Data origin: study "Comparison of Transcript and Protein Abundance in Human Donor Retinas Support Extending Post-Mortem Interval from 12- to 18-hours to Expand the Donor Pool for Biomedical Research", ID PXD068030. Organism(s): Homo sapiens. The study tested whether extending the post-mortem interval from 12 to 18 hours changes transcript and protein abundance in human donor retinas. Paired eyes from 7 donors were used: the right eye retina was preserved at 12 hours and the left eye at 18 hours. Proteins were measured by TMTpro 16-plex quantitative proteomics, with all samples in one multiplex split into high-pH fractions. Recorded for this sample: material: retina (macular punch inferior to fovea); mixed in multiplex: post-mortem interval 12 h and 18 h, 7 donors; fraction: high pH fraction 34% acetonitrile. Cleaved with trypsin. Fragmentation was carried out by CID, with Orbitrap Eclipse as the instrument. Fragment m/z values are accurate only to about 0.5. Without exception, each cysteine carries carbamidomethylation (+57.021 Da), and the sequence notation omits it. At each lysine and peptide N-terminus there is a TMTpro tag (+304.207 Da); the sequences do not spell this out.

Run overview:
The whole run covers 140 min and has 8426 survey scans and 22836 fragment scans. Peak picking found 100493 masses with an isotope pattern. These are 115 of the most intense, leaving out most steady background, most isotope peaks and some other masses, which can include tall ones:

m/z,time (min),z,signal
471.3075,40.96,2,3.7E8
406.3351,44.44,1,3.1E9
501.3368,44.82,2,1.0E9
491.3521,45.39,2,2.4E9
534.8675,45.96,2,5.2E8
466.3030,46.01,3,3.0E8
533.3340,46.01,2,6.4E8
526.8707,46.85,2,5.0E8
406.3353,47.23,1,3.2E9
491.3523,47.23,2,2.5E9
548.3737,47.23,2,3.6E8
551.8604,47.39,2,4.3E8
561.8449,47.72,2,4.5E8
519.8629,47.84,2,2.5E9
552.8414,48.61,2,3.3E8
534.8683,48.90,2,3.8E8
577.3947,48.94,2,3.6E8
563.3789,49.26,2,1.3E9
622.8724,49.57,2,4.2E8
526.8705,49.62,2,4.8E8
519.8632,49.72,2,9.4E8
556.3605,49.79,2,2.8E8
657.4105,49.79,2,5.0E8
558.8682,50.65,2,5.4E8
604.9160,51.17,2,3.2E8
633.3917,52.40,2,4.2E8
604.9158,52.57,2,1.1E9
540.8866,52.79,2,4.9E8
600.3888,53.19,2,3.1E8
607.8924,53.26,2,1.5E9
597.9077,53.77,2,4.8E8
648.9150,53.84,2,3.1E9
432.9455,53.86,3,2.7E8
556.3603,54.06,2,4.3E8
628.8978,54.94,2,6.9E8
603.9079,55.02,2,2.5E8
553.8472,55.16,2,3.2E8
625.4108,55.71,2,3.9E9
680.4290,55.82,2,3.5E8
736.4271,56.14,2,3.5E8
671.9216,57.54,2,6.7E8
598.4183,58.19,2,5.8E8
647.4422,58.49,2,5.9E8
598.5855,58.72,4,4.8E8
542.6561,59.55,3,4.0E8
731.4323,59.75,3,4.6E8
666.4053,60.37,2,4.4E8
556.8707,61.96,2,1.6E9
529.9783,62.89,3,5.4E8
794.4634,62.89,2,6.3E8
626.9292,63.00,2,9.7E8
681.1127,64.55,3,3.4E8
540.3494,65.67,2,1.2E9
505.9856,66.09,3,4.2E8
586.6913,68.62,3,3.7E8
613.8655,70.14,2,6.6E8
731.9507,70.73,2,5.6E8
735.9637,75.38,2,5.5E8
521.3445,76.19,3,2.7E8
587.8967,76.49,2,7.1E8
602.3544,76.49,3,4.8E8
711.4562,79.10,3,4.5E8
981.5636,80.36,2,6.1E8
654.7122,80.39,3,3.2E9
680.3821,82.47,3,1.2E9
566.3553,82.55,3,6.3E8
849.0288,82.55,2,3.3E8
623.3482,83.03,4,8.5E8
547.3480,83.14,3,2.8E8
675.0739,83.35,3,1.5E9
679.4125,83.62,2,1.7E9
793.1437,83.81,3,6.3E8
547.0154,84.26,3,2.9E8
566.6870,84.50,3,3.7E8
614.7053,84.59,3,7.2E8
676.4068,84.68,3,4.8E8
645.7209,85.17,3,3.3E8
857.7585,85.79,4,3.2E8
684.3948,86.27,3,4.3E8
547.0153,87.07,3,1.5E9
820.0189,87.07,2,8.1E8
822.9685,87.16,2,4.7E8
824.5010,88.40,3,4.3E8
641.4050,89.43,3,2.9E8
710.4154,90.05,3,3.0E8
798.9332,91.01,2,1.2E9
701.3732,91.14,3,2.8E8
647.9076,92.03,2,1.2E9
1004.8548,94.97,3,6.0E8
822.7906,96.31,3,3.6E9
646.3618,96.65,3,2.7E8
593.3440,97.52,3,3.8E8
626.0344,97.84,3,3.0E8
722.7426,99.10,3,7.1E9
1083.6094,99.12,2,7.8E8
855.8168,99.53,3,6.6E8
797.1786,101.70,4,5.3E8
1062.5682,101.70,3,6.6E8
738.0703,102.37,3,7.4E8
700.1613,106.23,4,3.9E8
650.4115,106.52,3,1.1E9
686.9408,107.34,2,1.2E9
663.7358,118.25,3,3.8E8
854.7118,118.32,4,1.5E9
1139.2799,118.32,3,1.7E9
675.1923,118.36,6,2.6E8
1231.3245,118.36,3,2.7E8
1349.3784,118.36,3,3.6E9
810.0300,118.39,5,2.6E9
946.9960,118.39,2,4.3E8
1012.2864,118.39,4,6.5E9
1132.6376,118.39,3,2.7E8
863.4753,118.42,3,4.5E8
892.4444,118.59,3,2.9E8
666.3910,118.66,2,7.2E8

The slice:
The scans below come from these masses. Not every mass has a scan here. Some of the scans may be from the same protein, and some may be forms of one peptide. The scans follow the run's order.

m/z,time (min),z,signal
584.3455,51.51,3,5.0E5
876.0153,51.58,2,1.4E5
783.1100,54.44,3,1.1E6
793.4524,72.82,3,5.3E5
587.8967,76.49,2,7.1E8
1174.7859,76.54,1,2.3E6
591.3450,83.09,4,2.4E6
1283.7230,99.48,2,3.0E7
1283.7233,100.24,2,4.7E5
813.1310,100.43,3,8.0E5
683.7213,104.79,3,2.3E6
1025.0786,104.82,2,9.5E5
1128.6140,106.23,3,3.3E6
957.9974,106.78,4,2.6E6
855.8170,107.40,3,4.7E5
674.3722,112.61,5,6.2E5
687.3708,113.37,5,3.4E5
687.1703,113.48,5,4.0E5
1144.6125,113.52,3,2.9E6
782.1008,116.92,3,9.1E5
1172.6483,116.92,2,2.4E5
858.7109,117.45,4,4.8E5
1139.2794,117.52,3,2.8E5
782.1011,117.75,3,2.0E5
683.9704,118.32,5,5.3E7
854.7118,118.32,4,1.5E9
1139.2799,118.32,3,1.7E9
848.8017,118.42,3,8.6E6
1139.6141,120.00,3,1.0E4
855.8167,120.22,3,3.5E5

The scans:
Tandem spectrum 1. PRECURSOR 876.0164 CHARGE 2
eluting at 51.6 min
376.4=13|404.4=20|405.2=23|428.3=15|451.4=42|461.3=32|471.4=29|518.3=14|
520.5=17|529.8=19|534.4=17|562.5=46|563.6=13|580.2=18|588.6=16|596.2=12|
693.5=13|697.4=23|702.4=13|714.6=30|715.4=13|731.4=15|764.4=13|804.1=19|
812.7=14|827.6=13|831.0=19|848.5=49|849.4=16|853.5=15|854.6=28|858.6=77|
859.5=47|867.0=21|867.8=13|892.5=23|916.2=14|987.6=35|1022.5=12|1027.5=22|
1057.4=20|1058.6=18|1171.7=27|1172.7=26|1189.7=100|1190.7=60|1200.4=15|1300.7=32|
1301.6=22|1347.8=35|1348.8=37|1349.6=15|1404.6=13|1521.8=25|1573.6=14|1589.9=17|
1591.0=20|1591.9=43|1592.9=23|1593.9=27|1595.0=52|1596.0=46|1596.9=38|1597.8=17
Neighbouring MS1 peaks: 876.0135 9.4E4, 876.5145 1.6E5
Identified fragments: 451.4 is y1 +K | 693.5 is y3 +LE | 764.4 is y4 +A | 892.5 is y5 +Q | 1189.7 is y8 +PAE | 1347.8 is y10 +GT | 404.4 is b1 +V | 461.3 is b2 +G | 562.5 is b3 +T | 987.6 is b7 | 1171.7 is b9 +AL | 1300.7 is b10 +E | 376.4 is a1 | 534.4 is a3 | 702.4 is a5 | 867.0 is precursor-H2O(2+) | 563.6 is b3 13C | 1190.7 is y8 13C | 1301.6 is b10 13C | 1348.8 is y10 13C
Leading candidate: VGTPAEQALEK
How sure: 99%
Runners-up: nothing close

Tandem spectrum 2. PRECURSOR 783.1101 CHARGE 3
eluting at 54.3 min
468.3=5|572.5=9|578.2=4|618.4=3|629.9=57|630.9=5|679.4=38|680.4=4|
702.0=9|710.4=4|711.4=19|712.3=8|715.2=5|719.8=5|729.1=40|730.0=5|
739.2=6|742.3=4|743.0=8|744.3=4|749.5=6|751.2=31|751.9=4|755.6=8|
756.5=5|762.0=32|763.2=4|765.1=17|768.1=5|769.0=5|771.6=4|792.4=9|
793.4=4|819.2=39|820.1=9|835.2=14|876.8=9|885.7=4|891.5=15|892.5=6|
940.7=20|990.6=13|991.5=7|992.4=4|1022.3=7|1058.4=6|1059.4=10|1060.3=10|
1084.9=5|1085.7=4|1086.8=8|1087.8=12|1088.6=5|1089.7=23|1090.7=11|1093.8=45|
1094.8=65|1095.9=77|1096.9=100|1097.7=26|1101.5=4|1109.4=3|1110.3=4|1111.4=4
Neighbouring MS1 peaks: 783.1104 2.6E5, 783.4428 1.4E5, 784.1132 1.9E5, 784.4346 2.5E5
Identified fragments: 578.2 is y5 | 679.4 is y6 +T | 792.4 is y7 +L | 891.5 is y8 +V | 990.6 is y9 +V | 1089.7 is y10 +V | 819.2 is y12(2+) +KD | 940.7 is y15(2+) +GAD | 468.3 is b1 +Y | 711.4 is b4 +GAD | 572.5 is b5(2+) +K | 629.9 is b6(2+) +D | 729.1 is b8(2+) +VV | 835.2 is b10(2+) +VL | 885.7 is b11(2+) +T | 876.8 is y13(2+) or b11-H2O(2+) | 680.4 is y6 13C | 712.3 is b4 13C | 793.4 is y7 13C | 892.5 is y8 13C | 991.5 is y9 13C | 1090.7 is y10 13C
Leading candidate: YGADKDVVVLTSSQTR
How sure: 99%
Runners-up: nothing close

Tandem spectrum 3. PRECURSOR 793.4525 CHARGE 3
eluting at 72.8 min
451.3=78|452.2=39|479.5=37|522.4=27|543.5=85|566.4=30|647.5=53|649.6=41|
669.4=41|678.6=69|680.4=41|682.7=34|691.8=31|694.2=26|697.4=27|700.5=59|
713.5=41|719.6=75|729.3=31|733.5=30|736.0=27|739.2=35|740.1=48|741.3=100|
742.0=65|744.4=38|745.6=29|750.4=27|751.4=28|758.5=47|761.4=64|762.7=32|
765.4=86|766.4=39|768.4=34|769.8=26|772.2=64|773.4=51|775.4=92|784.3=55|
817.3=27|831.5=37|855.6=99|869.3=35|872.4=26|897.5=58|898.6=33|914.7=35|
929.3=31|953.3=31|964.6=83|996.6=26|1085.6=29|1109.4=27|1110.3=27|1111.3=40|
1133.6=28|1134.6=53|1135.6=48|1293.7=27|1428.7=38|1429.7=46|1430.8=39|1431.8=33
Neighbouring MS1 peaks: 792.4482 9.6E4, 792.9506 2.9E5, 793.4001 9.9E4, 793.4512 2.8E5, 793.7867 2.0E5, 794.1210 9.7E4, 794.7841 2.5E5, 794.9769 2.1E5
Identified fragments: 451.3 is y1 +K | 522.4 is y2 +A | 669.4 is y3 +M[Oxidation] | 784.3 is y4 +D | 897.5 is y5 +L | 996.6 is y6 +V | 1109.4 is y7 +L | 1293.7 is y9 +PS | 647.5 is y9(2+) | 697.4 is b4 | 479.5 is b6(2+) +LF | 1085.6 is b7 +Q | 543.5 is b7(2+) | 691.8 is b10(2+) +PSL | 741.3 is b11(2+) +V | 855.6 is b13(2+) +LD | 929.3 is b14(2+) +M[Oxidation] | 964.6 is b15(2+) +A | 898.6 is y5 13C
Leading candidate: GPTHLFQPSLVLDM[Oxidation]AK
How sure: 99%
Runners-up: nothing close

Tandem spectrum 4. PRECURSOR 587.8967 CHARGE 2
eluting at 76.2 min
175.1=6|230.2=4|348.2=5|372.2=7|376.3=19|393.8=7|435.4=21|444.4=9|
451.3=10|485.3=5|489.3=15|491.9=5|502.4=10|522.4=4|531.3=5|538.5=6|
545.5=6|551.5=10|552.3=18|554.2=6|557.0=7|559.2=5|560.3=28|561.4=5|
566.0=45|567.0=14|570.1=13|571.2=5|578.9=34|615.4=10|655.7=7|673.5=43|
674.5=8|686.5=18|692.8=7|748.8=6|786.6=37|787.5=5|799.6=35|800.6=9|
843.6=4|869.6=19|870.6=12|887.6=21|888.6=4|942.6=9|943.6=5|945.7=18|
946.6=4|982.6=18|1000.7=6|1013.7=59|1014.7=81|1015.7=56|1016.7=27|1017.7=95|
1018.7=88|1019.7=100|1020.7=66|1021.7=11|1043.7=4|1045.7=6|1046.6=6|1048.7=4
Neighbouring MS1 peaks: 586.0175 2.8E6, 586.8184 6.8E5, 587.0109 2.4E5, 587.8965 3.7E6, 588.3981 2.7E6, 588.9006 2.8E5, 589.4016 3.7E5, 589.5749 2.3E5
Identified fragments: 175.1 is y1 +R | 502.4 is y4 +LTL | 615.4 is y5 +I | 686.5 is y6 +A | 799.6 is y7 +L | 376.3 is b1 +A | 489.3 is b2 +L | 560.3 is b3 +A | 673.5 is b4 +I | 786.6 is b5 +L | 887.6 is b6 +T | 1000.7 is b7 +L | 372.2 is y3-NH3 | 485.3 is y4-NH3 | 869.6 is b6-H2O | 982.6 is b7-H2O | 348.2 is a1 | 578.9 is precursor-H2O(2+) | 561.4 is b3 13C | 674.5 is b4 13C | 787.5 is b5 13C | 800.6 is y7 13C | 870.6 is b6-H2O 13C | 888.6 is b6 13C
Leading candidate: ALAILTLR
How sure: 99%
Runners-up: nothing close

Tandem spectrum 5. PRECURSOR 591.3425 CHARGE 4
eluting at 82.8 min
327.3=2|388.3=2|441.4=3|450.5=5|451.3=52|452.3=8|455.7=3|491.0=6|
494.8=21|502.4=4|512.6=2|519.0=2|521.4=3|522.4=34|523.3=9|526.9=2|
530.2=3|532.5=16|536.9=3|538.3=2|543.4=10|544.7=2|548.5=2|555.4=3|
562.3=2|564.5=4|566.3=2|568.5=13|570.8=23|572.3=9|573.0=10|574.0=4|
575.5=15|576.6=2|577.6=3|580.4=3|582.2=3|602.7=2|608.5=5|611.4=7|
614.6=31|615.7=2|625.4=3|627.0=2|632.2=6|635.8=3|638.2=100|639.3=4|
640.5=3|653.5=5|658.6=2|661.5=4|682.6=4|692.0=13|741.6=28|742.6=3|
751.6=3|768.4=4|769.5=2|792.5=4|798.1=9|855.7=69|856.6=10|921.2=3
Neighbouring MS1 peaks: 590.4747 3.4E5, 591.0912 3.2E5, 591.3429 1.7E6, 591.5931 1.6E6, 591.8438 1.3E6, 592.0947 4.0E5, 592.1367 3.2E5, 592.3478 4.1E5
Compared with scan 3, the neutral mass is about 15.99 Da lighter. Recurring here: that scan's b7(2+), b10(2+), b11(2+), b13(2+), y1 and y2. Shifted by that mass: scan 3's y3 to 653.5, y4 to 768.4.
Identified fragments: 451.3 is y1 +K | 522.4 is y2 +A | 653.5 is y3 +M | 768.4 is y4 +D | 543.4 is b7(2+) | 692.0 is b10(2+) +PSL | 741.6 is b11(2+) +V | 798.1 is b12(2+) +L | 855.7 is b13(2+) +D | 532.5 is a3 | 452.3 is y1 13C | 523.3 is y2 13C | 769.5 is y4 13C
Leading candidate: GPTHLFQPSLVLDMAK
How sure: 99%
Runners-up: nothing close

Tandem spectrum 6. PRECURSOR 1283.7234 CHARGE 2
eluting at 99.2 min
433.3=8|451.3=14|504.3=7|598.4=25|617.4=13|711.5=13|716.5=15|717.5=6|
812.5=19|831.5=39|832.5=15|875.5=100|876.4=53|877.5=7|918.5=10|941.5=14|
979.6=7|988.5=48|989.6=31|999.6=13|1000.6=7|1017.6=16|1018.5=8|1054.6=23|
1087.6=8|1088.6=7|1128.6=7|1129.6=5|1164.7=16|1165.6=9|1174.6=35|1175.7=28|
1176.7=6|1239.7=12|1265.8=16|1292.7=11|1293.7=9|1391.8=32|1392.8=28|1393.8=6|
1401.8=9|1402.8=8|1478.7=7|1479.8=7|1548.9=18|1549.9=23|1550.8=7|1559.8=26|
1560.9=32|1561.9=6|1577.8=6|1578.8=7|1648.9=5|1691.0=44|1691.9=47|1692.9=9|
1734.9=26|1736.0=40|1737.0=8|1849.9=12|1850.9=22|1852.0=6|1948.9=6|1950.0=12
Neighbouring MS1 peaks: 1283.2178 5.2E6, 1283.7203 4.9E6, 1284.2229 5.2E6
Identified fragments: 451.3 is y3 +YLR | 875.5 is y8 | 988.5 is y9 +L | 1087.6 is y10 +V | 1174.6 is y11 +S | 1401.8 is y13 +QV | 1548.9 is y14 +F | 1734.9 is y16 +SV | 1849.9 is y17 +D | 1948.9 is y18 +V | 504.3 is b2 +QA | 617.4 is b3 +L | 716.5 is b4 +V | 831.5 is b5 +D | 918.5 is b6 +S | 1017.6 is b7 +V | 1164.7 is b8 +F | 1292.7 is b9 +Q | 1391.8 is b10 +V | 1478.7 is b11 +S | 1577.8 is b12 +V | 1691.0 is b13 +L | 999.6 is b7-H2O | 1559.8 is b12-H2O | 1560.9 is b12-NH3 | 1549.9 is a12 | 717.5 is b4 13C | 832.5 is b5 13C | 876.4 is y8 13C | 989.6 is y9 13C | 1018.5 is b7 13C | 1088.6 is y10 13C | 1165.6 is b8 13C | 1175.7 is y11 13C | 1293.7 is b9 13C | 1392.8 is b10 13C | 1402.8 is y13 13C | 1479.8 is b11 13C | 1561.9 is b12-NH3 13C | 1578.8 is b12 13C | 1691.9 is b13 13C
Leading candidate: QALVDSVFQVSVLPGNVGYLR selected as M+1
How sure: 95%
Runners-up: nothing close

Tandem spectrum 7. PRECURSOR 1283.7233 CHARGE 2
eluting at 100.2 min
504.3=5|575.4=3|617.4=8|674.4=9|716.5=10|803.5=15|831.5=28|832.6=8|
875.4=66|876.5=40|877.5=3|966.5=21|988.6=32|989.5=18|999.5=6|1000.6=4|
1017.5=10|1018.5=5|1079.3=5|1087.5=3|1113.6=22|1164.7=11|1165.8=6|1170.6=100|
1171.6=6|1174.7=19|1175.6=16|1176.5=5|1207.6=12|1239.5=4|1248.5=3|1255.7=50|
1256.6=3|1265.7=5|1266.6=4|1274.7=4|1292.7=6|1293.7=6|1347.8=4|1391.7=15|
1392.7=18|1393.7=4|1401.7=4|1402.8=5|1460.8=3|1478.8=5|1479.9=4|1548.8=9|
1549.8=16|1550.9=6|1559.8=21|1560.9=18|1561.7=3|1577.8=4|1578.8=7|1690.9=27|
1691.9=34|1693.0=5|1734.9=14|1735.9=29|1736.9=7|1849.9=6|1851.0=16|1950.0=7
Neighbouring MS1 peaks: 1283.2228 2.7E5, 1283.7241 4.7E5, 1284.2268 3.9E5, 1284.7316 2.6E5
Identified fragments: 875.4 is y8 | 988.6 is y9 +L | 1087.5 is y10 +V | 1174.7 is y11 +S | 1401.7 is y13 +QV | 1548.8 is y14 +F | 1734.9 is y16 +SV | 1849.9 is y17 +D | 504.3 is b2 +QA | 617.4 is b3 +L | 716.5 is b4 +V | 831.5 is b5 +D | 1017.5 is b7 +SV | 1164.7 is b8 +F | 1292.7 is b9 +Q | 1391.7 is b10 +V | 1478.8 is b11 +S | 1577.8 is b12 +V | 1690.9 is b13 +L | 1255.7 is y12-H2O | 999.5 is b7-H2O | 1460.8 is b11-H2O | 1559.8 is b12-H2O | 803.5 is a5 | 1549.8 is a12 | 966.5 is y18-H2O(2+) or y18-NH3(2+) | 832.6 is b5 13C | 876.5 is y8 13C | 1018.5 is b7 13C | 1165.8 is b8 13C | 1175.6 is y11 13C | 1479.9 is b11 13C | 1691.9 is b13 13C
Leading candidate: QALVDSVFQVSVLPGNVGYLR selected as M+1
How sure: 95%
Runners-up: nothing close

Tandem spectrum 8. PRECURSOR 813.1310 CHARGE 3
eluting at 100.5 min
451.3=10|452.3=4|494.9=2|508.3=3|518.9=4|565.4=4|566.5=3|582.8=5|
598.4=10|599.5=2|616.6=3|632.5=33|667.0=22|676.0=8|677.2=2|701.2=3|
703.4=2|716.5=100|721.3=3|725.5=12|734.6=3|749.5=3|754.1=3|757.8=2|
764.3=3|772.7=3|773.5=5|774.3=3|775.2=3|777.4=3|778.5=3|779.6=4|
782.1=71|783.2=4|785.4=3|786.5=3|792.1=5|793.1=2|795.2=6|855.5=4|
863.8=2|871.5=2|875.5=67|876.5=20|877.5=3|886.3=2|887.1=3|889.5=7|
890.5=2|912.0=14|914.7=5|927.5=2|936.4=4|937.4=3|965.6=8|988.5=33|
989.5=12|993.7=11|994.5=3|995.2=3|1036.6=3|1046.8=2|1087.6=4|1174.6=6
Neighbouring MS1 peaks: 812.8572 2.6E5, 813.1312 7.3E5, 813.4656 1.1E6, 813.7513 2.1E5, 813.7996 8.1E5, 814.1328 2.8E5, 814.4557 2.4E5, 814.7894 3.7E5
Identified fragments: 451.3 is y3 +YLR | 508.3 is y4 +G | 721.3 is y6 +NV | 875.5 is y8 +PG | 988.5 is y9 +L | 1087.6 is y10 +V | 1174.6 is y11 +S | 889.5 is b6 | 1036.6 is b7 +F | 632.5 is b9(2+) +QV | 676.0 is b10(2+) +S | 725.5 is b11(2+) +V | 782.1 is b12(2+) +L | 871.5 is b6-H2O | 667.0 is b10-H2O(2+) | 716.5 is b11-H2O(2+) | 452.3 is y3 13C | 876.5 is y8 13C | 890.5 is b6 13C | 989.5 is y9 13C
Leading candidate: ALVDSVFQVSVLPGNVGYLR
How sure: 99%
Runners-up: nothing close

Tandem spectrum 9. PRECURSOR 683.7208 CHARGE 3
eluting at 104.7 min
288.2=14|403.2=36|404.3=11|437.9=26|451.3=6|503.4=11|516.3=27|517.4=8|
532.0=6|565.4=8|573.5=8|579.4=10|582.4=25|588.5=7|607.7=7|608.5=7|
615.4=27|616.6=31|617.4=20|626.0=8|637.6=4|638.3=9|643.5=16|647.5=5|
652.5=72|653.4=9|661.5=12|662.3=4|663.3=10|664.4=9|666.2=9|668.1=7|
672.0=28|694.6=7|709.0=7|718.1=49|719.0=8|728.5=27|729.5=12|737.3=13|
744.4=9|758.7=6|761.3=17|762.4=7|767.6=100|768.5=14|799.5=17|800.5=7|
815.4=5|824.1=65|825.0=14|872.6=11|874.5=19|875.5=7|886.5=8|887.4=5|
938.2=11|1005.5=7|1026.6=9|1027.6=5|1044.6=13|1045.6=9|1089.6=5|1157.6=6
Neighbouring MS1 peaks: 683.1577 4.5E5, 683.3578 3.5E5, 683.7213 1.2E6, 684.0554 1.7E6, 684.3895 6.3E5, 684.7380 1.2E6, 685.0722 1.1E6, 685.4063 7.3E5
Identified fragments: 288.2 is y2 +LR | 403.2 is y3 +D | 516.3 is y4 +L | 615.4 is y5 +V | 728.5 is y6 +L | 799.5 is y7 +A | 886.5 is y8 +S | 588.5 is y11(2+) +MGT | 647.5 is b3 +VWG | 761.3 is b4 +N | 874.5 is b5 +L | 1005.5 is b6 +M | 503.4 is b6(2+) | 582.4 is b8(2+) +GT | 626.0 is b9(2+) +S | 661.5 is b10(2+) +A | 718.1 is b11(2+) +L | 767.6 is b12(2+) +V | 824.1 is b13(2+) +L | 938.2 is b15(2+) +DL | 1026.6 is y10-H2O | 1157.6 is y11-H2O | 579.4 is y11-H2O(2+) | 744.4 is b4-NH3 | 573.5 is b8-H2O(2+) | 616.6 is b9-H2O(2+) | 652.5 is b10-H2O(2+) | 709.0 is b11-H2O(2+) | 872.6 is b14-H2O(2+) | 1044.6 is y10 or b7-H2O | 517.4 is y4 13C | 729.5 is y6 13C | 762.4 is b4 13C | 800.5 is y7 13C | 875.5 is b5 13C | 887.4 is y8 13C
Leading candidate: VWGNLMGTSALVLDLR
How sure: 99%
Runners-up: nothing close

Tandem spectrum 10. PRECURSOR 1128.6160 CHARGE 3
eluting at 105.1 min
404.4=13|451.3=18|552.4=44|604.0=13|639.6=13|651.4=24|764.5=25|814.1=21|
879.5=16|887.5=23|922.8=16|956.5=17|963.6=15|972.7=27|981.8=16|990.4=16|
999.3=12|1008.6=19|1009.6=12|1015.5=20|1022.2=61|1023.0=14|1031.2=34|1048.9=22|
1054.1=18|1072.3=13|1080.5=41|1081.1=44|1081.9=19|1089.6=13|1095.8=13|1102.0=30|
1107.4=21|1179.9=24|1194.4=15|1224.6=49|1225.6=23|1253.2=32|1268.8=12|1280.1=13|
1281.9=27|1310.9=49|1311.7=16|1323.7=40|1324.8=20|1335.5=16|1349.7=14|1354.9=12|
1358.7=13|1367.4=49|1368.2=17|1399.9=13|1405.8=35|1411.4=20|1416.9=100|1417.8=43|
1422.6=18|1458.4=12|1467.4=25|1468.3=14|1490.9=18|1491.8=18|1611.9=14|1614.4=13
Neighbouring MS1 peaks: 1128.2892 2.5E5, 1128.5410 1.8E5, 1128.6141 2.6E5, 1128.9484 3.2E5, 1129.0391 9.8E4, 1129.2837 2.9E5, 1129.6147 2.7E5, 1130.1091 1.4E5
Identified fragments: 451.3 is y1 +K | 552.4 is y2 +T | 651.4 is y3 +V | 764.5 is y4 +L | 879.5 is y5 +D | 1008.6 is y6 +E | 1224.6 is y8 +SE | 1323.7 is y9 +V | 1054.1 is y16(2+) | 1089.6 is y17(2+) +A | 1335.5 is y21(2+) | 1490.9 is y24(2+) +PTL | 404.4 is b1 +V | 956.5 is b6 | 604.0 is b8(2+) +HL | 639.6 is b9(2+) +A | 814.1 is b12(2+) +SM[Oxidation]D | 887.5 is b13(2+) +F | 981.8 is b15(2+) +ST | 1031.2 is b16(2+) +V | 1080.5 is b17(2+) +V | 1253.2 is b20(2+) +SEE | 1310.9 is b21(2+) +D | 1367.4 is b22(2+) +L | 1416.9 is b23(2+) +V | 1467.4 is b24(2+) +T | 1405.8 is y10-NH3 | 972.7 is b15-H2O(2+) | 1022.2 is b16-H2O(2+) | 1458.4 is b24-H2O(2+) | 1009.6 is y6 13C | 1225.6 is y8 13C | 1324.8 is y9 13C
Leading candidate: VPTLLQHLASM[Oxidation]DFSTVVSEEDLVTK
How sure: 99%
Runners-up: nothing close

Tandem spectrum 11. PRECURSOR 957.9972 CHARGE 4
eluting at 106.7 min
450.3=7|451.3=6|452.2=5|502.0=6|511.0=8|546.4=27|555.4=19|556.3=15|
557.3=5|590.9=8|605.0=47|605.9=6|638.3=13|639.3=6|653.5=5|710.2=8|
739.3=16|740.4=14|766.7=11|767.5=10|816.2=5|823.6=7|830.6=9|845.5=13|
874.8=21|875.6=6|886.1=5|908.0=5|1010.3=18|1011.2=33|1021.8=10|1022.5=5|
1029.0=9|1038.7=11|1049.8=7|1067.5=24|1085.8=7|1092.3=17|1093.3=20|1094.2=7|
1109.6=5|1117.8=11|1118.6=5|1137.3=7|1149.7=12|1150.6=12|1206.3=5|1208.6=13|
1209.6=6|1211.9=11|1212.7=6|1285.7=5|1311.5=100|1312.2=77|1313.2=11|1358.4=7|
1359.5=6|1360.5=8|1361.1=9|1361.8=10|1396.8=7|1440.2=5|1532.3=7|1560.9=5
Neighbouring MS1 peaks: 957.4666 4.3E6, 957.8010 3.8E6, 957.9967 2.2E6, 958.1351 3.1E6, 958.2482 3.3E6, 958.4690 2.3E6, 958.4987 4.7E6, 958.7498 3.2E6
Identified fragments: 830.6 is y15(2+) | 1049.8 is y18(2+) +YFQ | 1093.3 is y19(2+) +S | 1149.7 is y20(2+) +L | 1206.3 is y21(2+) +L | 1311.5 is y23(2+) +PL | 874.8 is y23(3+) | 1361.1 is y24(2+) +V | 1038.7 is b8 | 1109.6 is b9 +A | 555.4 is b9(2+) | 1208.6 is b10 +V | 605.0 is b10(2+) | 1085.8 is b18(2+) | 638.3 is y5-NH3 | 739.3 is a5 | 710.2 is b12(2+) or b4 | 766.7 is b13(2+) or y20(3+) | 1021.8 is b17(2+) or y28(3+) | 639.3 is y5-NH3 13C | 1209.6 is b10 13C
Leading candidate: HNPGGPSSAVPLLLSYFQGPEAGPVHLFTTYDR
How sure: 99%
Runners-up: nothing close

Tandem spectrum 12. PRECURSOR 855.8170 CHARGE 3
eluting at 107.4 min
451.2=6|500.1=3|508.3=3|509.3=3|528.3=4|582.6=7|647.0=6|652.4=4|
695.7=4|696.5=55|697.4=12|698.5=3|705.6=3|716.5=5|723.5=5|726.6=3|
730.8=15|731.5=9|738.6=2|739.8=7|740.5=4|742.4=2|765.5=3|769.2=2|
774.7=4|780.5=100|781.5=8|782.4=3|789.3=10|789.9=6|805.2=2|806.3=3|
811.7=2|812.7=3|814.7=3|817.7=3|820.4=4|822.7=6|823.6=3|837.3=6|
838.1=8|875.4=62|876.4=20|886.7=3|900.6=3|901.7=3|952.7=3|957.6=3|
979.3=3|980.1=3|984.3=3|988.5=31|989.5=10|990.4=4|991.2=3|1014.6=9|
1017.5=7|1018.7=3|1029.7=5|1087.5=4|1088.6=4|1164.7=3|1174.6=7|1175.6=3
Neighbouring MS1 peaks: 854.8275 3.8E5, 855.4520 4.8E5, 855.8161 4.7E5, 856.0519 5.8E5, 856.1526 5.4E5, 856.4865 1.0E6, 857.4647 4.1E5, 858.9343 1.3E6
Against scan 8, this peptide measures about 128.06 Da heavier. Recurring here: that scan's y3, y4, y8, y9 and y11. Moved by the same mass, divided by the ion's charge: that scan's b6 to 1017.5 (b7 here), b7 to 1164.7 (b8 here), b9(2+) to 696.5 (b10(2+) here), b11(2+) to 789.3 (b12(2+) here).
Identified fragments: 451.2 is y3 +YLR | 508.3 is y4 +G | 875.4 is y8 | 988.5 is y9 +L | 1174.6 is y11 +SV | 716.5 is b4 | 1017.5 is b7 +DSV | 1164.7 is b8 +F | 696.5 is b10(2+) +QV | 789.3 is b12(2+) +SV | 730.8 is b11-H2O(2+) | 780.5 is b12-H2O(2+) | 876.4 is y8 13C | 989.5 is y9 13C | 1018.7 is b7 13C | 1175.6 is y11 13C
Leading candidate: QALVDSVFQVSVLPGNVGYLR
How sure: 90%
Runners-up: nothing close

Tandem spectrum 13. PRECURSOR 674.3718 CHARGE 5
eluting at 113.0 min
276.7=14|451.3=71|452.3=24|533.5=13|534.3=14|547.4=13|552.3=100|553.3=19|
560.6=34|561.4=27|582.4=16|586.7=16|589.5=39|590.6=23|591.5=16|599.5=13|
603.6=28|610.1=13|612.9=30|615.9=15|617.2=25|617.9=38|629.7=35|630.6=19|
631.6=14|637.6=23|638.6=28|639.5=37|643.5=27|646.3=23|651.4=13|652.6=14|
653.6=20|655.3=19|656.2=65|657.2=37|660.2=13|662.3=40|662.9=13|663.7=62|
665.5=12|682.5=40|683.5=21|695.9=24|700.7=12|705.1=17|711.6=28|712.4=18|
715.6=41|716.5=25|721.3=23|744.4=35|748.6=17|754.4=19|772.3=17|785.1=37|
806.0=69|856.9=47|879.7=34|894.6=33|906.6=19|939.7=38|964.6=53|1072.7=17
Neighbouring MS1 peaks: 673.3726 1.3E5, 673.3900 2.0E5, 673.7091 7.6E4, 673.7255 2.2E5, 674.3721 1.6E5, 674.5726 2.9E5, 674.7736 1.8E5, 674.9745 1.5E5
Against scan 10, the neutral mass is about 16.00 Da lighter. Recurring here: scan 10's b9(2+), y1, y2 and y3.
Identified fragments: 451.3 is y1 +K | 552.3 is y2 +T | 276.7 is y2(2+) | 651.4 is y3 +V | 612.9 is y8(2+) | 715.6 is b4 | 547.4 is b7(2+) +LQH | 639.5 is b9(2+) +LA | 748.6 is b11(2+) +SM | 534.3 is y2-H2O | 806.0 is y12(2+) or b12(2+) | 1072.7 is b17(2+) or y17-H2O(2+) | 452.3 is y1 13C | 553.3 is y2 13C | 716.5 is b4 13C
Leading candidate: VPTLLQHLASMDFSTVVSEEDLVTK
How sure: 99%
Runners-up: nothing close

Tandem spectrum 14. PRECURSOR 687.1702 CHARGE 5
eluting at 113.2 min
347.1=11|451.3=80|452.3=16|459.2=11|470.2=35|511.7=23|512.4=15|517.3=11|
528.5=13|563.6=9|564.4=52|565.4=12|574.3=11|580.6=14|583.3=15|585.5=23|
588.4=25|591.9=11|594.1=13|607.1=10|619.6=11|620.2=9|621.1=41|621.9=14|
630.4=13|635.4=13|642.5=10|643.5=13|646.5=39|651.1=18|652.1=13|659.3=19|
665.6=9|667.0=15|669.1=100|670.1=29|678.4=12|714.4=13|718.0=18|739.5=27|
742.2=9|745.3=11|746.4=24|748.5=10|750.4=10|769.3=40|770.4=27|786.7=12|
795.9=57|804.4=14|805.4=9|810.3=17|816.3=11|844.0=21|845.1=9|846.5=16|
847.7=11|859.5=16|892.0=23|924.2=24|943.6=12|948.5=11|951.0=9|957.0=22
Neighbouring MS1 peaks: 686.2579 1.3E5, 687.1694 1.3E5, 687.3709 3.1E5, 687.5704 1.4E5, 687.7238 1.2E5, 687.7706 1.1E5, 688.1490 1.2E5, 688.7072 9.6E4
Identified fragments: 451.3 is y1 +K | 564.4 is y2 +I | 635.4 is y3 +A | 517.3 is b2 +VL | 630.4 is b3 +L | 859.5 is b5 +DN | 892.0 is b12(2+) | 948.5 is b13(2+) +L | 452.3 is y1 13C | 565.4 is y2 13C
Leading candidate: VLLDNYCFPENLLGM[Oxidation]QEAIQQAIK
How sure: 90%
Runners-up: nothing close

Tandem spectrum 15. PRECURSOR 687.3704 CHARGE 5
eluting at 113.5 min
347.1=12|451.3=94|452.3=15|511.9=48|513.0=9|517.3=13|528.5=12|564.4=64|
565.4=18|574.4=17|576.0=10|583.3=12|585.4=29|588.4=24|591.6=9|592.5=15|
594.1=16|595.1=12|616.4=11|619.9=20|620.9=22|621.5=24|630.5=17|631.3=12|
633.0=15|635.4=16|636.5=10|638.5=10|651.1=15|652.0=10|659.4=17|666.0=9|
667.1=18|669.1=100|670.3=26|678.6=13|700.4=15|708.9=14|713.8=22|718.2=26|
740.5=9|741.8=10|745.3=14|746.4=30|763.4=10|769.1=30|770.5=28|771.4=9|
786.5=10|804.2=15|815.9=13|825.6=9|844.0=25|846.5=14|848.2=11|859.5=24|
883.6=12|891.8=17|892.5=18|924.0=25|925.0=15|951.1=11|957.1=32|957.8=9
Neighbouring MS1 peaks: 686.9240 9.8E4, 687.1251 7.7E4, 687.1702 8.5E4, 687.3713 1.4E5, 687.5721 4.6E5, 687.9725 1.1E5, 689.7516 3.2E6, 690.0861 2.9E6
Identified fragments: 451.3 is y1 +K | 564.4 is y2 +I | 635.4 is y3 +A | 763.4 is y4 +Q | 769.1 is y11(2+) | 825.6 is y12(2+) +L | 517.3 is b2 +VL | 630.5 is b3 +L | 859.5 is b5 +DN | 511.9 is b6(2+) +Y | 452.3 is y1 13C | 565.4 is y2 13C
Leading candidate: VLLDNYCFPENLLGM[Oxidation]QEAIQQAIK selected as M+1
How sure: 95%
Runners-up: nothing close

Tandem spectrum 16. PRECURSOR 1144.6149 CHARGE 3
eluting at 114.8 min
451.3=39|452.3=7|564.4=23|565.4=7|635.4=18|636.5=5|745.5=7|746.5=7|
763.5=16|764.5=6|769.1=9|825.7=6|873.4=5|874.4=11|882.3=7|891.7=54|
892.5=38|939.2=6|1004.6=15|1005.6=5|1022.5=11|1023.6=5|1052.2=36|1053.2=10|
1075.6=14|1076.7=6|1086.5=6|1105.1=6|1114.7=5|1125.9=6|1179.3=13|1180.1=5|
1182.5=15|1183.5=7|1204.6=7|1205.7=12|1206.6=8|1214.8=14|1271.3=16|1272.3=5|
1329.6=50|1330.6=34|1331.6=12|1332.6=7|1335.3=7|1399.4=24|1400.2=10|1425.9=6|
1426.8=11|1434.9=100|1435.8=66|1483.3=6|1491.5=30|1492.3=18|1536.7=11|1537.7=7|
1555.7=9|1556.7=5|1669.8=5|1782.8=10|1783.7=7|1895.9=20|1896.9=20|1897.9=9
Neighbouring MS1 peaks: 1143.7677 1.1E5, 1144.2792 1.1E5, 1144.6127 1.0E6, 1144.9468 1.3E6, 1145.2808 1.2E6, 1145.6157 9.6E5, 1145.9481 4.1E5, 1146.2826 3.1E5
Same neutral mass as scan 14, at another charge, but 2 min later. Shared peaks include scan 14's y1, y2 and y3.
Identified fragments: 451.3 is y1 +K | 564.4 is y2 +I | 635.4 is y3 +A | 763.5 is y4 +Q | 1004.6 is y6 +IQ | 1075.6 is y7 +A | 1204.6 is y8 +E | 1536.7 is y11 +GM[Oxidation]Q | 769.1 is y11(2+) | 825.7 is y12(2+) +L | 882.3 is y13(2+) +L | 939.2 is y14(2+) +N | 1052.2 is y16(2+) +PE | 1125.9 is y17(2+) +F | 1022.5 is b6 | 1182.5 is b7 +C | 1329.6 is b8 +F | 1426.8 is b9 +P | 1555.7 is b10 +E | 1669.8 is b11 +N | 1782.8 is b12 +L | 1895.9 is b13 +L | 1114.7 is b16(2+) +GM[Oxidation]Q | 1179.3 is b17(2+) +E | 1214.8 is b18(2+) +A | 1271.3 is b19(2+) +I | 1399.4 is b21(2+) +QQ | 1434.9 is b22(2+) +A | 1491.5 is b23(2+) +I | 746.5 is y4-NH3 | 874.4 is y5-NH3 | 891.7 is y5 or b12(2+) | 1205.7 is y18(2+) or b18-H2O(2+) | 452.3 is y1 13C | 565.4 is y2 13C | 636.5 is y3 13C | 764.5 is y4 13C | 1023.6 is b6 13C | 1076.7 is y7 13C | 1183.5 is b7 13C | 1330.6 is b8 13C | 1556.7 is b10 13C | 1783.7 is b12 13C | 1896.9 is b13 13C
Leading candidate: VLLDNYCFPENLLGM[Oxidation]QEAIQQAIK
How sure: 99%
Runners-up: nothing close

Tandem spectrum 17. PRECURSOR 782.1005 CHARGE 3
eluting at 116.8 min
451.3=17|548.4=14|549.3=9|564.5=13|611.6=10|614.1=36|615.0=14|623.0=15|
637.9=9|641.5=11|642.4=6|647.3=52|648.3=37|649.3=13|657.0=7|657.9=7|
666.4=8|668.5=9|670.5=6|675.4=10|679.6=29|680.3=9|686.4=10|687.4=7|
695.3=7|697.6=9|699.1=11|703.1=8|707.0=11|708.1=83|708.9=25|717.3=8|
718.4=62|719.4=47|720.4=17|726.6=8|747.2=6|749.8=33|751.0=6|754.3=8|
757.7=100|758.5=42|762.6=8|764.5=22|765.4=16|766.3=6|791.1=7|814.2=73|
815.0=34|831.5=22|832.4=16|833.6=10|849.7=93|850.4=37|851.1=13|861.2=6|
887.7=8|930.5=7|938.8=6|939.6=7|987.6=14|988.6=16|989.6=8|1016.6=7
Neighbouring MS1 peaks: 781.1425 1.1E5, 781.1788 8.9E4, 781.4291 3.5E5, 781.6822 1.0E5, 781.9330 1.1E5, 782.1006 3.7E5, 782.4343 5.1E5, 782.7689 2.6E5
Identified fragments: 647.3 is y5 | 718.4 is y6 +A | 831.5 is y7 +L | 930.5 is y8 +V | 623.0 is b9(2+) | 708.1 is b11(2+) +LG | 757.7 is b12(2+) +V | 814.2 is b13(2+) +L | 849.7 is b14(2+) +A | 614.1 is b9-H2O(2+) | 699.1 is b11-H2O(2+) | 679.6 is y13(2+) or b10(2+) | 987.6 is y9 or b6
Leading candidate: FDSFADASVLGVLAPYVLR
How sure: 90%
Runners-up: nothing close

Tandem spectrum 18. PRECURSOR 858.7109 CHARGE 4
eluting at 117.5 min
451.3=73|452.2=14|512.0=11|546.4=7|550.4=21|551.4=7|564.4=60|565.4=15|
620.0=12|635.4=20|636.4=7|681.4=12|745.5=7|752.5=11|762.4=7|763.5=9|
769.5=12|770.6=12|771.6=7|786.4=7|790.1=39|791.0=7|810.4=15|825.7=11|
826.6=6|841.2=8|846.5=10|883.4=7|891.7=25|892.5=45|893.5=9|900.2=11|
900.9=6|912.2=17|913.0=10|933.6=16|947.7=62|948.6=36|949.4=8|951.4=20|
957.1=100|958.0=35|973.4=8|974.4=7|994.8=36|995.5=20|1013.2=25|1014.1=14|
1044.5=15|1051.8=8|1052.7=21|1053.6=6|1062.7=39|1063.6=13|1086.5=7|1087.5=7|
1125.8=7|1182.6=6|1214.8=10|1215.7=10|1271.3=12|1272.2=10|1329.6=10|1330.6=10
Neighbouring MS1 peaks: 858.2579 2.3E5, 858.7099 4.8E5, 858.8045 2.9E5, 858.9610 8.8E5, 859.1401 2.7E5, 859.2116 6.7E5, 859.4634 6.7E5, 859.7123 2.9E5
The same neutral mass as scan 14, at another charge, but 4 min later. The peaks in common include that scan's y1, y2 and y3.
Identified fragments: 451.3 is y1 +K | 564.4 is y2 +I | 635.4 is y3 +A | 763.5 is y4 +Q | 825.7 is y12(2+) | 1125.8 is y17(2+) | 1182.6 is b7 | 1329.6 is b8 +F | 1214.8 is b18(2+) | 1271.3 is b19(2+) +I | 546.4 is y2-H2O | 891.7 is y5 or b12(2+) | 452.2 is y1 13C | 565.4 is y2 13C | 636.4 is y3 13C
Leading candidate: VLLDNYCFPENLLGM[Oxidation]QEAIQQAIK
How sure: 90%
Runners-up: nothing close

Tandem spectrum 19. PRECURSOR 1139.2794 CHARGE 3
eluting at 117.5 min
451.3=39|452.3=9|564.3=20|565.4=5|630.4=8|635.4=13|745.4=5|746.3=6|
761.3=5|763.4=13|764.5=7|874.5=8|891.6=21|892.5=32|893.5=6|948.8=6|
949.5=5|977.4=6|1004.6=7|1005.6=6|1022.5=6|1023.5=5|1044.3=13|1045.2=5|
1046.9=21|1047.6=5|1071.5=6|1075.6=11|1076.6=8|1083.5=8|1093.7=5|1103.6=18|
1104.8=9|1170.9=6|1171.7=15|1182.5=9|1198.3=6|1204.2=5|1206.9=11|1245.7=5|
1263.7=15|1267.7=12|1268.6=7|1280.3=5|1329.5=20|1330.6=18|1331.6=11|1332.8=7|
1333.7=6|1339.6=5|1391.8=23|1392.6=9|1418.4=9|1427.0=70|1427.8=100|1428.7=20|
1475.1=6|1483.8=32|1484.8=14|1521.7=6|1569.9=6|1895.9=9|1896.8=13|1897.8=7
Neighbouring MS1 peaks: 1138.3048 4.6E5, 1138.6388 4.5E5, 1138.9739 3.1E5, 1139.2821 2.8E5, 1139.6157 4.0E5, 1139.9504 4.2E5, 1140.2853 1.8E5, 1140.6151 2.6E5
Against scan 18, this peptide measures about 16.00 Da lighter. The peaks in common include scan 18's b7, b8, y1, y2, y3 and y4. Moved by the same mass, divided by the ion's charge: scan 18's b18(2+) to 1206.9.
Identified fragments: 451.3 is y1 +K | 564.3 is y2 +I | 635.4 is y3 +A | 763.4 is y4 +Q | 891.6 is y5 +Q | 1075.6 is y7 +AI | 1044.3 is y16(2+) | 630.4 is b3 +VLL | 1022.5 is b6 +DNY | 1182.5 is b7 +C | 1329.5 is b8 +F | 1895.9 is b13 | 948.8 is b13(2+) | 1206.9 is b18(2+) | 1427.0 is b22(2+) | 452.3 is y1 13C | 565.4 is y2 13C | 764.5 is y4 13C | 1076.6 is y7 13C | 1330.6 is b8 13C | 1896.8 is b13 13C
Leading candidate: VLLDNYCFPENLLGMQEAIQQAIK
How sure: 99%
Runners-up: nothing close

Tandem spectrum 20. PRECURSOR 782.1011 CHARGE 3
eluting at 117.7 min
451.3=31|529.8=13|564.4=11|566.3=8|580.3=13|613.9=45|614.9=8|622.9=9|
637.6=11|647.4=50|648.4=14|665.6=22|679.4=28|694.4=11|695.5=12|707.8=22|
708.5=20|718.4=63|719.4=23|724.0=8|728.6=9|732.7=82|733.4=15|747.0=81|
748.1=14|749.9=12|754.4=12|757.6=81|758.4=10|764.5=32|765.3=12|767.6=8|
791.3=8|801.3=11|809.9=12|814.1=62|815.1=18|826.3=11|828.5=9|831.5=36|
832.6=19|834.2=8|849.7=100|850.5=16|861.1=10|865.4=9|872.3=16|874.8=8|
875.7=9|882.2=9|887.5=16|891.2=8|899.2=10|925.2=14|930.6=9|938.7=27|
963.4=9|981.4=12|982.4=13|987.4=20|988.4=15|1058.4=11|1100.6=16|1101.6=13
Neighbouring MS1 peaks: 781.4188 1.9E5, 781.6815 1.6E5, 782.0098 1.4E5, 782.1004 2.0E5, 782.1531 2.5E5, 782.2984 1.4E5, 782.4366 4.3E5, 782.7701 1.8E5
The same precursor as scan 17. The peaks in common include that scan's b11(2+), b12(2+), b13(2+), b14(2+), y5, y6, y7 and y8.
Identified fragments: 647.4 is y5 | 718.4 is y6 +A | 831.5 is y7 +L | 930.6 is y8 +V | 1100.6 is y10 +LG | 801.3 is b4 | 872.3 is b5 +A | 1058.4 is b7 +DA | 622.9 is b9(2+) +SV | 707.8 is b11(2+) +LG | 757.6 is b12(2+) +V | 814.1 is b13(2+) +L | 849.7 is b14(2+) +A | 613.9 is b9-H2O(2+) | 679.4 is y13(2+) or b10(2+) | 987.4 is b6 or y9 | 648.4 is y5 13C | 719.4 is y6 13C | 832.6 is y7 13C | 1101.6 is y10 13C
Leading candidate: FDSFADASVLGVLAPYVLR
How sure: 99%
Runners-up: nothing close

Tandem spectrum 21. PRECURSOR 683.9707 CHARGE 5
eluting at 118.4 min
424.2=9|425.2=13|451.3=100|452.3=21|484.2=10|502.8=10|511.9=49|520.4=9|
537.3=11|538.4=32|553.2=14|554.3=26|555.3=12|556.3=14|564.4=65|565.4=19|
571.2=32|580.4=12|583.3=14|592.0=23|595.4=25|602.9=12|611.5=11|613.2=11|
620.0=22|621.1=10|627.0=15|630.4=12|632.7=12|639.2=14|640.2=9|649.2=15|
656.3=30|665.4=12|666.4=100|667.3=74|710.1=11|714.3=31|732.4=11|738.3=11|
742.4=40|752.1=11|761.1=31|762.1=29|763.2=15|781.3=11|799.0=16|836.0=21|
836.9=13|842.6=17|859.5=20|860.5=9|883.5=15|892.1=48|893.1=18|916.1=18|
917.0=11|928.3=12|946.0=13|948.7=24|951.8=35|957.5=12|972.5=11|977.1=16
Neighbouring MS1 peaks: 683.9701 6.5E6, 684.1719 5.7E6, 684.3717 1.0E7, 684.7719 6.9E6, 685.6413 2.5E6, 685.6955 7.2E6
The same neutral mass as scan 19, in a different charge state. Shared peaks include scan 19's b3, b13(2+), y1 and y2.
Identified fragments: 451.3 is y1 +K | 564.4 is y2 +I | 538.4 is y7(2+) | 761.1 is y11(2+) | 630.4 is b3 +VLL | 859.5 is b5 +DN | 892.1 is b12(2+) | 948.7 is b13(2+) +L | 977.1 is b14(2+) +G | 452.3 is y1 13C | 565.4 is y2 13C | 860.5 is b5 13C
Leading candidate: VLLDNYCFPENLLGMQEAIQQAIK
How sure: 90%
Runners-up: nothing close

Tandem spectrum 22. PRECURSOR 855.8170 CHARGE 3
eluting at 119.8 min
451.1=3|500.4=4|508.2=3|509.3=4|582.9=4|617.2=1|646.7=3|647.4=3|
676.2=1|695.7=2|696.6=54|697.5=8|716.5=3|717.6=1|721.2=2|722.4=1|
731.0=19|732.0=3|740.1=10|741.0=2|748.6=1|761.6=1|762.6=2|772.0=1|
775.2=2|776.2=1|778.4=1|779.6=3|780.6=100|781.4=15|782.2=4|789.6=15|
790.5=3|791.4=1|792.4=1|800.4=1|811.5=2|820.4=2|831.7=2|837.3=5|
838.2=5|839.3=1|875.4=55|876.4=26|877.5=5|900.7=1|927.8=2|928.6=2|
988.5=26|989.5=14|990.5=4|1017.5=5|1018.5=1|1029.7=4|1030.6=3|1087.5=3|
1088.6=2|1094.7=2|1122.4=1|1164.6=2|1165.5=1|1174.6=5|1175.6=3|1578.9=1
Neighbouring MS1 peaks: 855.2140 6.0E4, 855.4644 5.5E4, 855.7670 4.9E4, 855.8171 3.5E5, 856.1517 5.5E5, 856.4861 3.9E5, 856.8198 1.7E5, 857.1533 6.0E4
The same precursor as scan 12, but 12 min later. The peaks in common include that scan's b8, b10(2+), b12(2+), y3, y4, y8, y9 and y11.
Identified fragments: 451.1 is y3 +YLR | 508.2 is y4 +G | 875.4 is y8 | 988.5 is y9 +L | 1087.5 is y10 +V | 1174.6 is y11 +S | 775.2 is y14(2+) +FQV | 716.5 is b4 | 1017.5 is b7 +DSV | 1164.6 is b8 +F | 696.6 is b10(2+) +QV | 740.1 is b11(2+) +S | 789.6 is b12(2+) +V | 1029.7 is b17(2+) | 731.0 is b11-H2O(2+) | 780.6 is b12-H2O(2+) | 717.6 is b4 13C | 876.4 is y8 13C | 989.5 is y9 13C | 1018.5 is b7 13C | 1088.6 is y10 13C | 1165.5 is b8 13C | 1175.6 is y11 13C
Leading candidate: QALVDSVFQVSVLPGNVGYLR
How sure: 99%
Runners-up: nothing close

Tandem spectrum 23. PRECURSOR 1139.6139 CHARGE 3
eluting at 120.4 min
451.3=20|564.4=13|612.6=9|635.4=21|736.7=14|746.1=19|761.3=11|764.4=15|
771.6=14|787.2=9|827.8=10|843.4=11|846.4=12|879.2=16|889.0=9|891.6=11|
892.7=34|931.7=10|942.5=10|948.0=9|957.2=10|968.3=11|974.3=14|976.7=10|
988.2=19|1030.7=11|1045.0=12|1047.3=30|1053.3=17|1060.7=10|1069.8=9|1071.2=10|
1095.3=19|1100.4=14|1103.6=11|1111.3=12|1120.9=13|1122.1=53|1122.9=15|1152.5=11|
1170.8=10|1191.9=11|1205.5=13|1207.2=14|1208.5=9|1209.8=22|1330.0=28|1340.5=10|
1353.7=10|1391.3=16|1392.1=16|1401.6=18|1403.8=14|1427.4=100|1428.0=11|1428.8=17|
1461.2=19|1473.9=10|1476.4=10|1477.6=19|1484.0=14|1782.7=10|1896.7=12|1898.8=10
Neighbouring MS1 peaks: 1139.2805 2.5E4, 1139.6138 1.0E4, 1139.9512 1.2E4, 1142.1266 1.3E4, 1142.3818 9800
Against scan 19, the neutral mass is about 1.00 Da heavier. Recurring here: scan 19's b22(2+), y1, y2 and y3.
Identified fragments: 451.3 is y1 +K | 564.4 is y2 +I | 635.4 is y3 +A | 764.4 is y4 +Q[Deamidated] | 892.7 is y5 +Q | 1205.5 is y8 +EAI | 931.7 is y14(2+) | 1045.0 is y16(2+) +PE | 1392.1 is b21(2+) | 1427.4 is b22(2+) +A | 1484.0 is b23(2+) +I
Leading candidate: VLLDNYCFPENLLGMQEAIQQ[Deamidated]AIK
How sure: 75%
Runners-up: VLLDNYCFPENLLGMQEAIQ[Deamidated]QAIK, probability 5%; something unlisted, probability 20%
Localization is not certain.

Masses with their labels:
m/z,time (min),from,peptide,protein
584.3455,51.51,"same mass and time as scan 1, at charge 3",VGTPAEQALEK,RBP3
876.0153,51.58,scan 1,VGTPAEQALEK,RBP3
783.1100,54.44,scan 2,YGADKDVVVLTSSQTR,RBP3
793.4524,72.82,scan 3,GPTHLFQPSLVLDM[Oxidation]AK,RBP3
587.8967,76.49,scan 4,ALAILTLR,RBP3
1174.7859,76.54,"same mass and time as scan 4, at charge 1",ALAILTLR,RBP3
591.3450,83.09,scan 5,GPTHLFQPSLVLDMAK,RBP3
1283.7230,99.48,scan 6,QALVDSVFQVSVLPGNVGYLR selected as M+1,RBP3
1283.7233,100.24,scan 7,QALVDSVFQVSVLPGNVGYLR selected as M+1,RBP3
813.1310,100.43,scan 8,ALVDSVFQVSVLPGNVGYLR,RBP3
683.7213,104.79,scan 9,VWGNLMGTSALVLDLR,RBP3
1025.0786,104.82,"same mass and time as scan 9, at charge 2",VWGNLMGTSALVLDLR,RBP3
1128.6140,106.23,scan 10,VPTLLQHLASM[Oxidation]DFSTVVSEEDLVTK,RBP3
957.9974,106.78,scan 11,HNPGGPSSAVPLLLSYFQGPEAGPVHLFTTYDR,RBP3
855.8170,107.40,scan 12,QALVDSVFQVSVLPGNVGYLR,RBP3
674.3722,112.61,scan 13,VPTLLQHLASMDFSTVVSEEDLVTK,RBP3
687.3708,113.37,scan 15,VLLDNYCFPENLLGM[Oxidation]QEAIQQAIK selected as M+1,RBP3
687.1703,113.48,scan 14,VLLDNYCFPENLLGM[Oxidation]QEAIQQAIK,RBP3
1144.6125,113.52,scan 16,VLLDNYCFPENLLGM[Oxidation]QEAIQQAIK,RBP3
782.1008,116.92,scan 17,FDSFADASVLGVLAPYVLR,RBP3
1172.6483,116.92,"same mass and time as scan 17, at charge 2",FDSFADASVLGVLAPYVLR,RBP3
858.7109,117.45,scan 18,VLLDNYCFPENLLGM[Oxidation]QEAIQQAIK,RBP3
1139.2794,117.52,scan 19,VLLDNYCFPENLLGMQEAIQQAIK,RBP3
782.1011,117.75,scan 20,FDSFADASVLGVLAPYVLR,RBP3
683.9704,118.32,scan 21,VLLDNYCFPENLLGMQEAIQQAIK,RBP3
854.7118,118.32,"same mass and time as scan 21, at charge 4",VLLDNYCFPENLLGMQEAIQQAIK,RBP3
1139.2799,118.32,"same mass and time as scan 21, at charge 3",VLLDNYCFPENLLGMQEAIQQAIK,RBP3
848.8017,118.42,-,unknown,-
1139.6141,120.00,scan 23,VLLDNYCFPENLLGMQEAIQQ[Deamidated]AIK (uncertain),"RBP3, if the peptide is right"
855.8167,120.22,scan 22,QALVDSVFQVSVLPGNVGYLR,RBP3

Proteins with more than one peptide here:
- Scans 1, 2, 3, 4, 5, 6, 7, 8, 9, 10, 11, 12, 13, 14, 15, 16, 17, 18, 19, 20, 21 and 22: 11 peptides of Retinol-binding protein 3 (RBP3, P10745). These scans cover residues 18-57, 155-170, 221-236, 305-323, 347-371, 423-462 and 480-512 of its 1247 residues. Scan 23 may belong here too.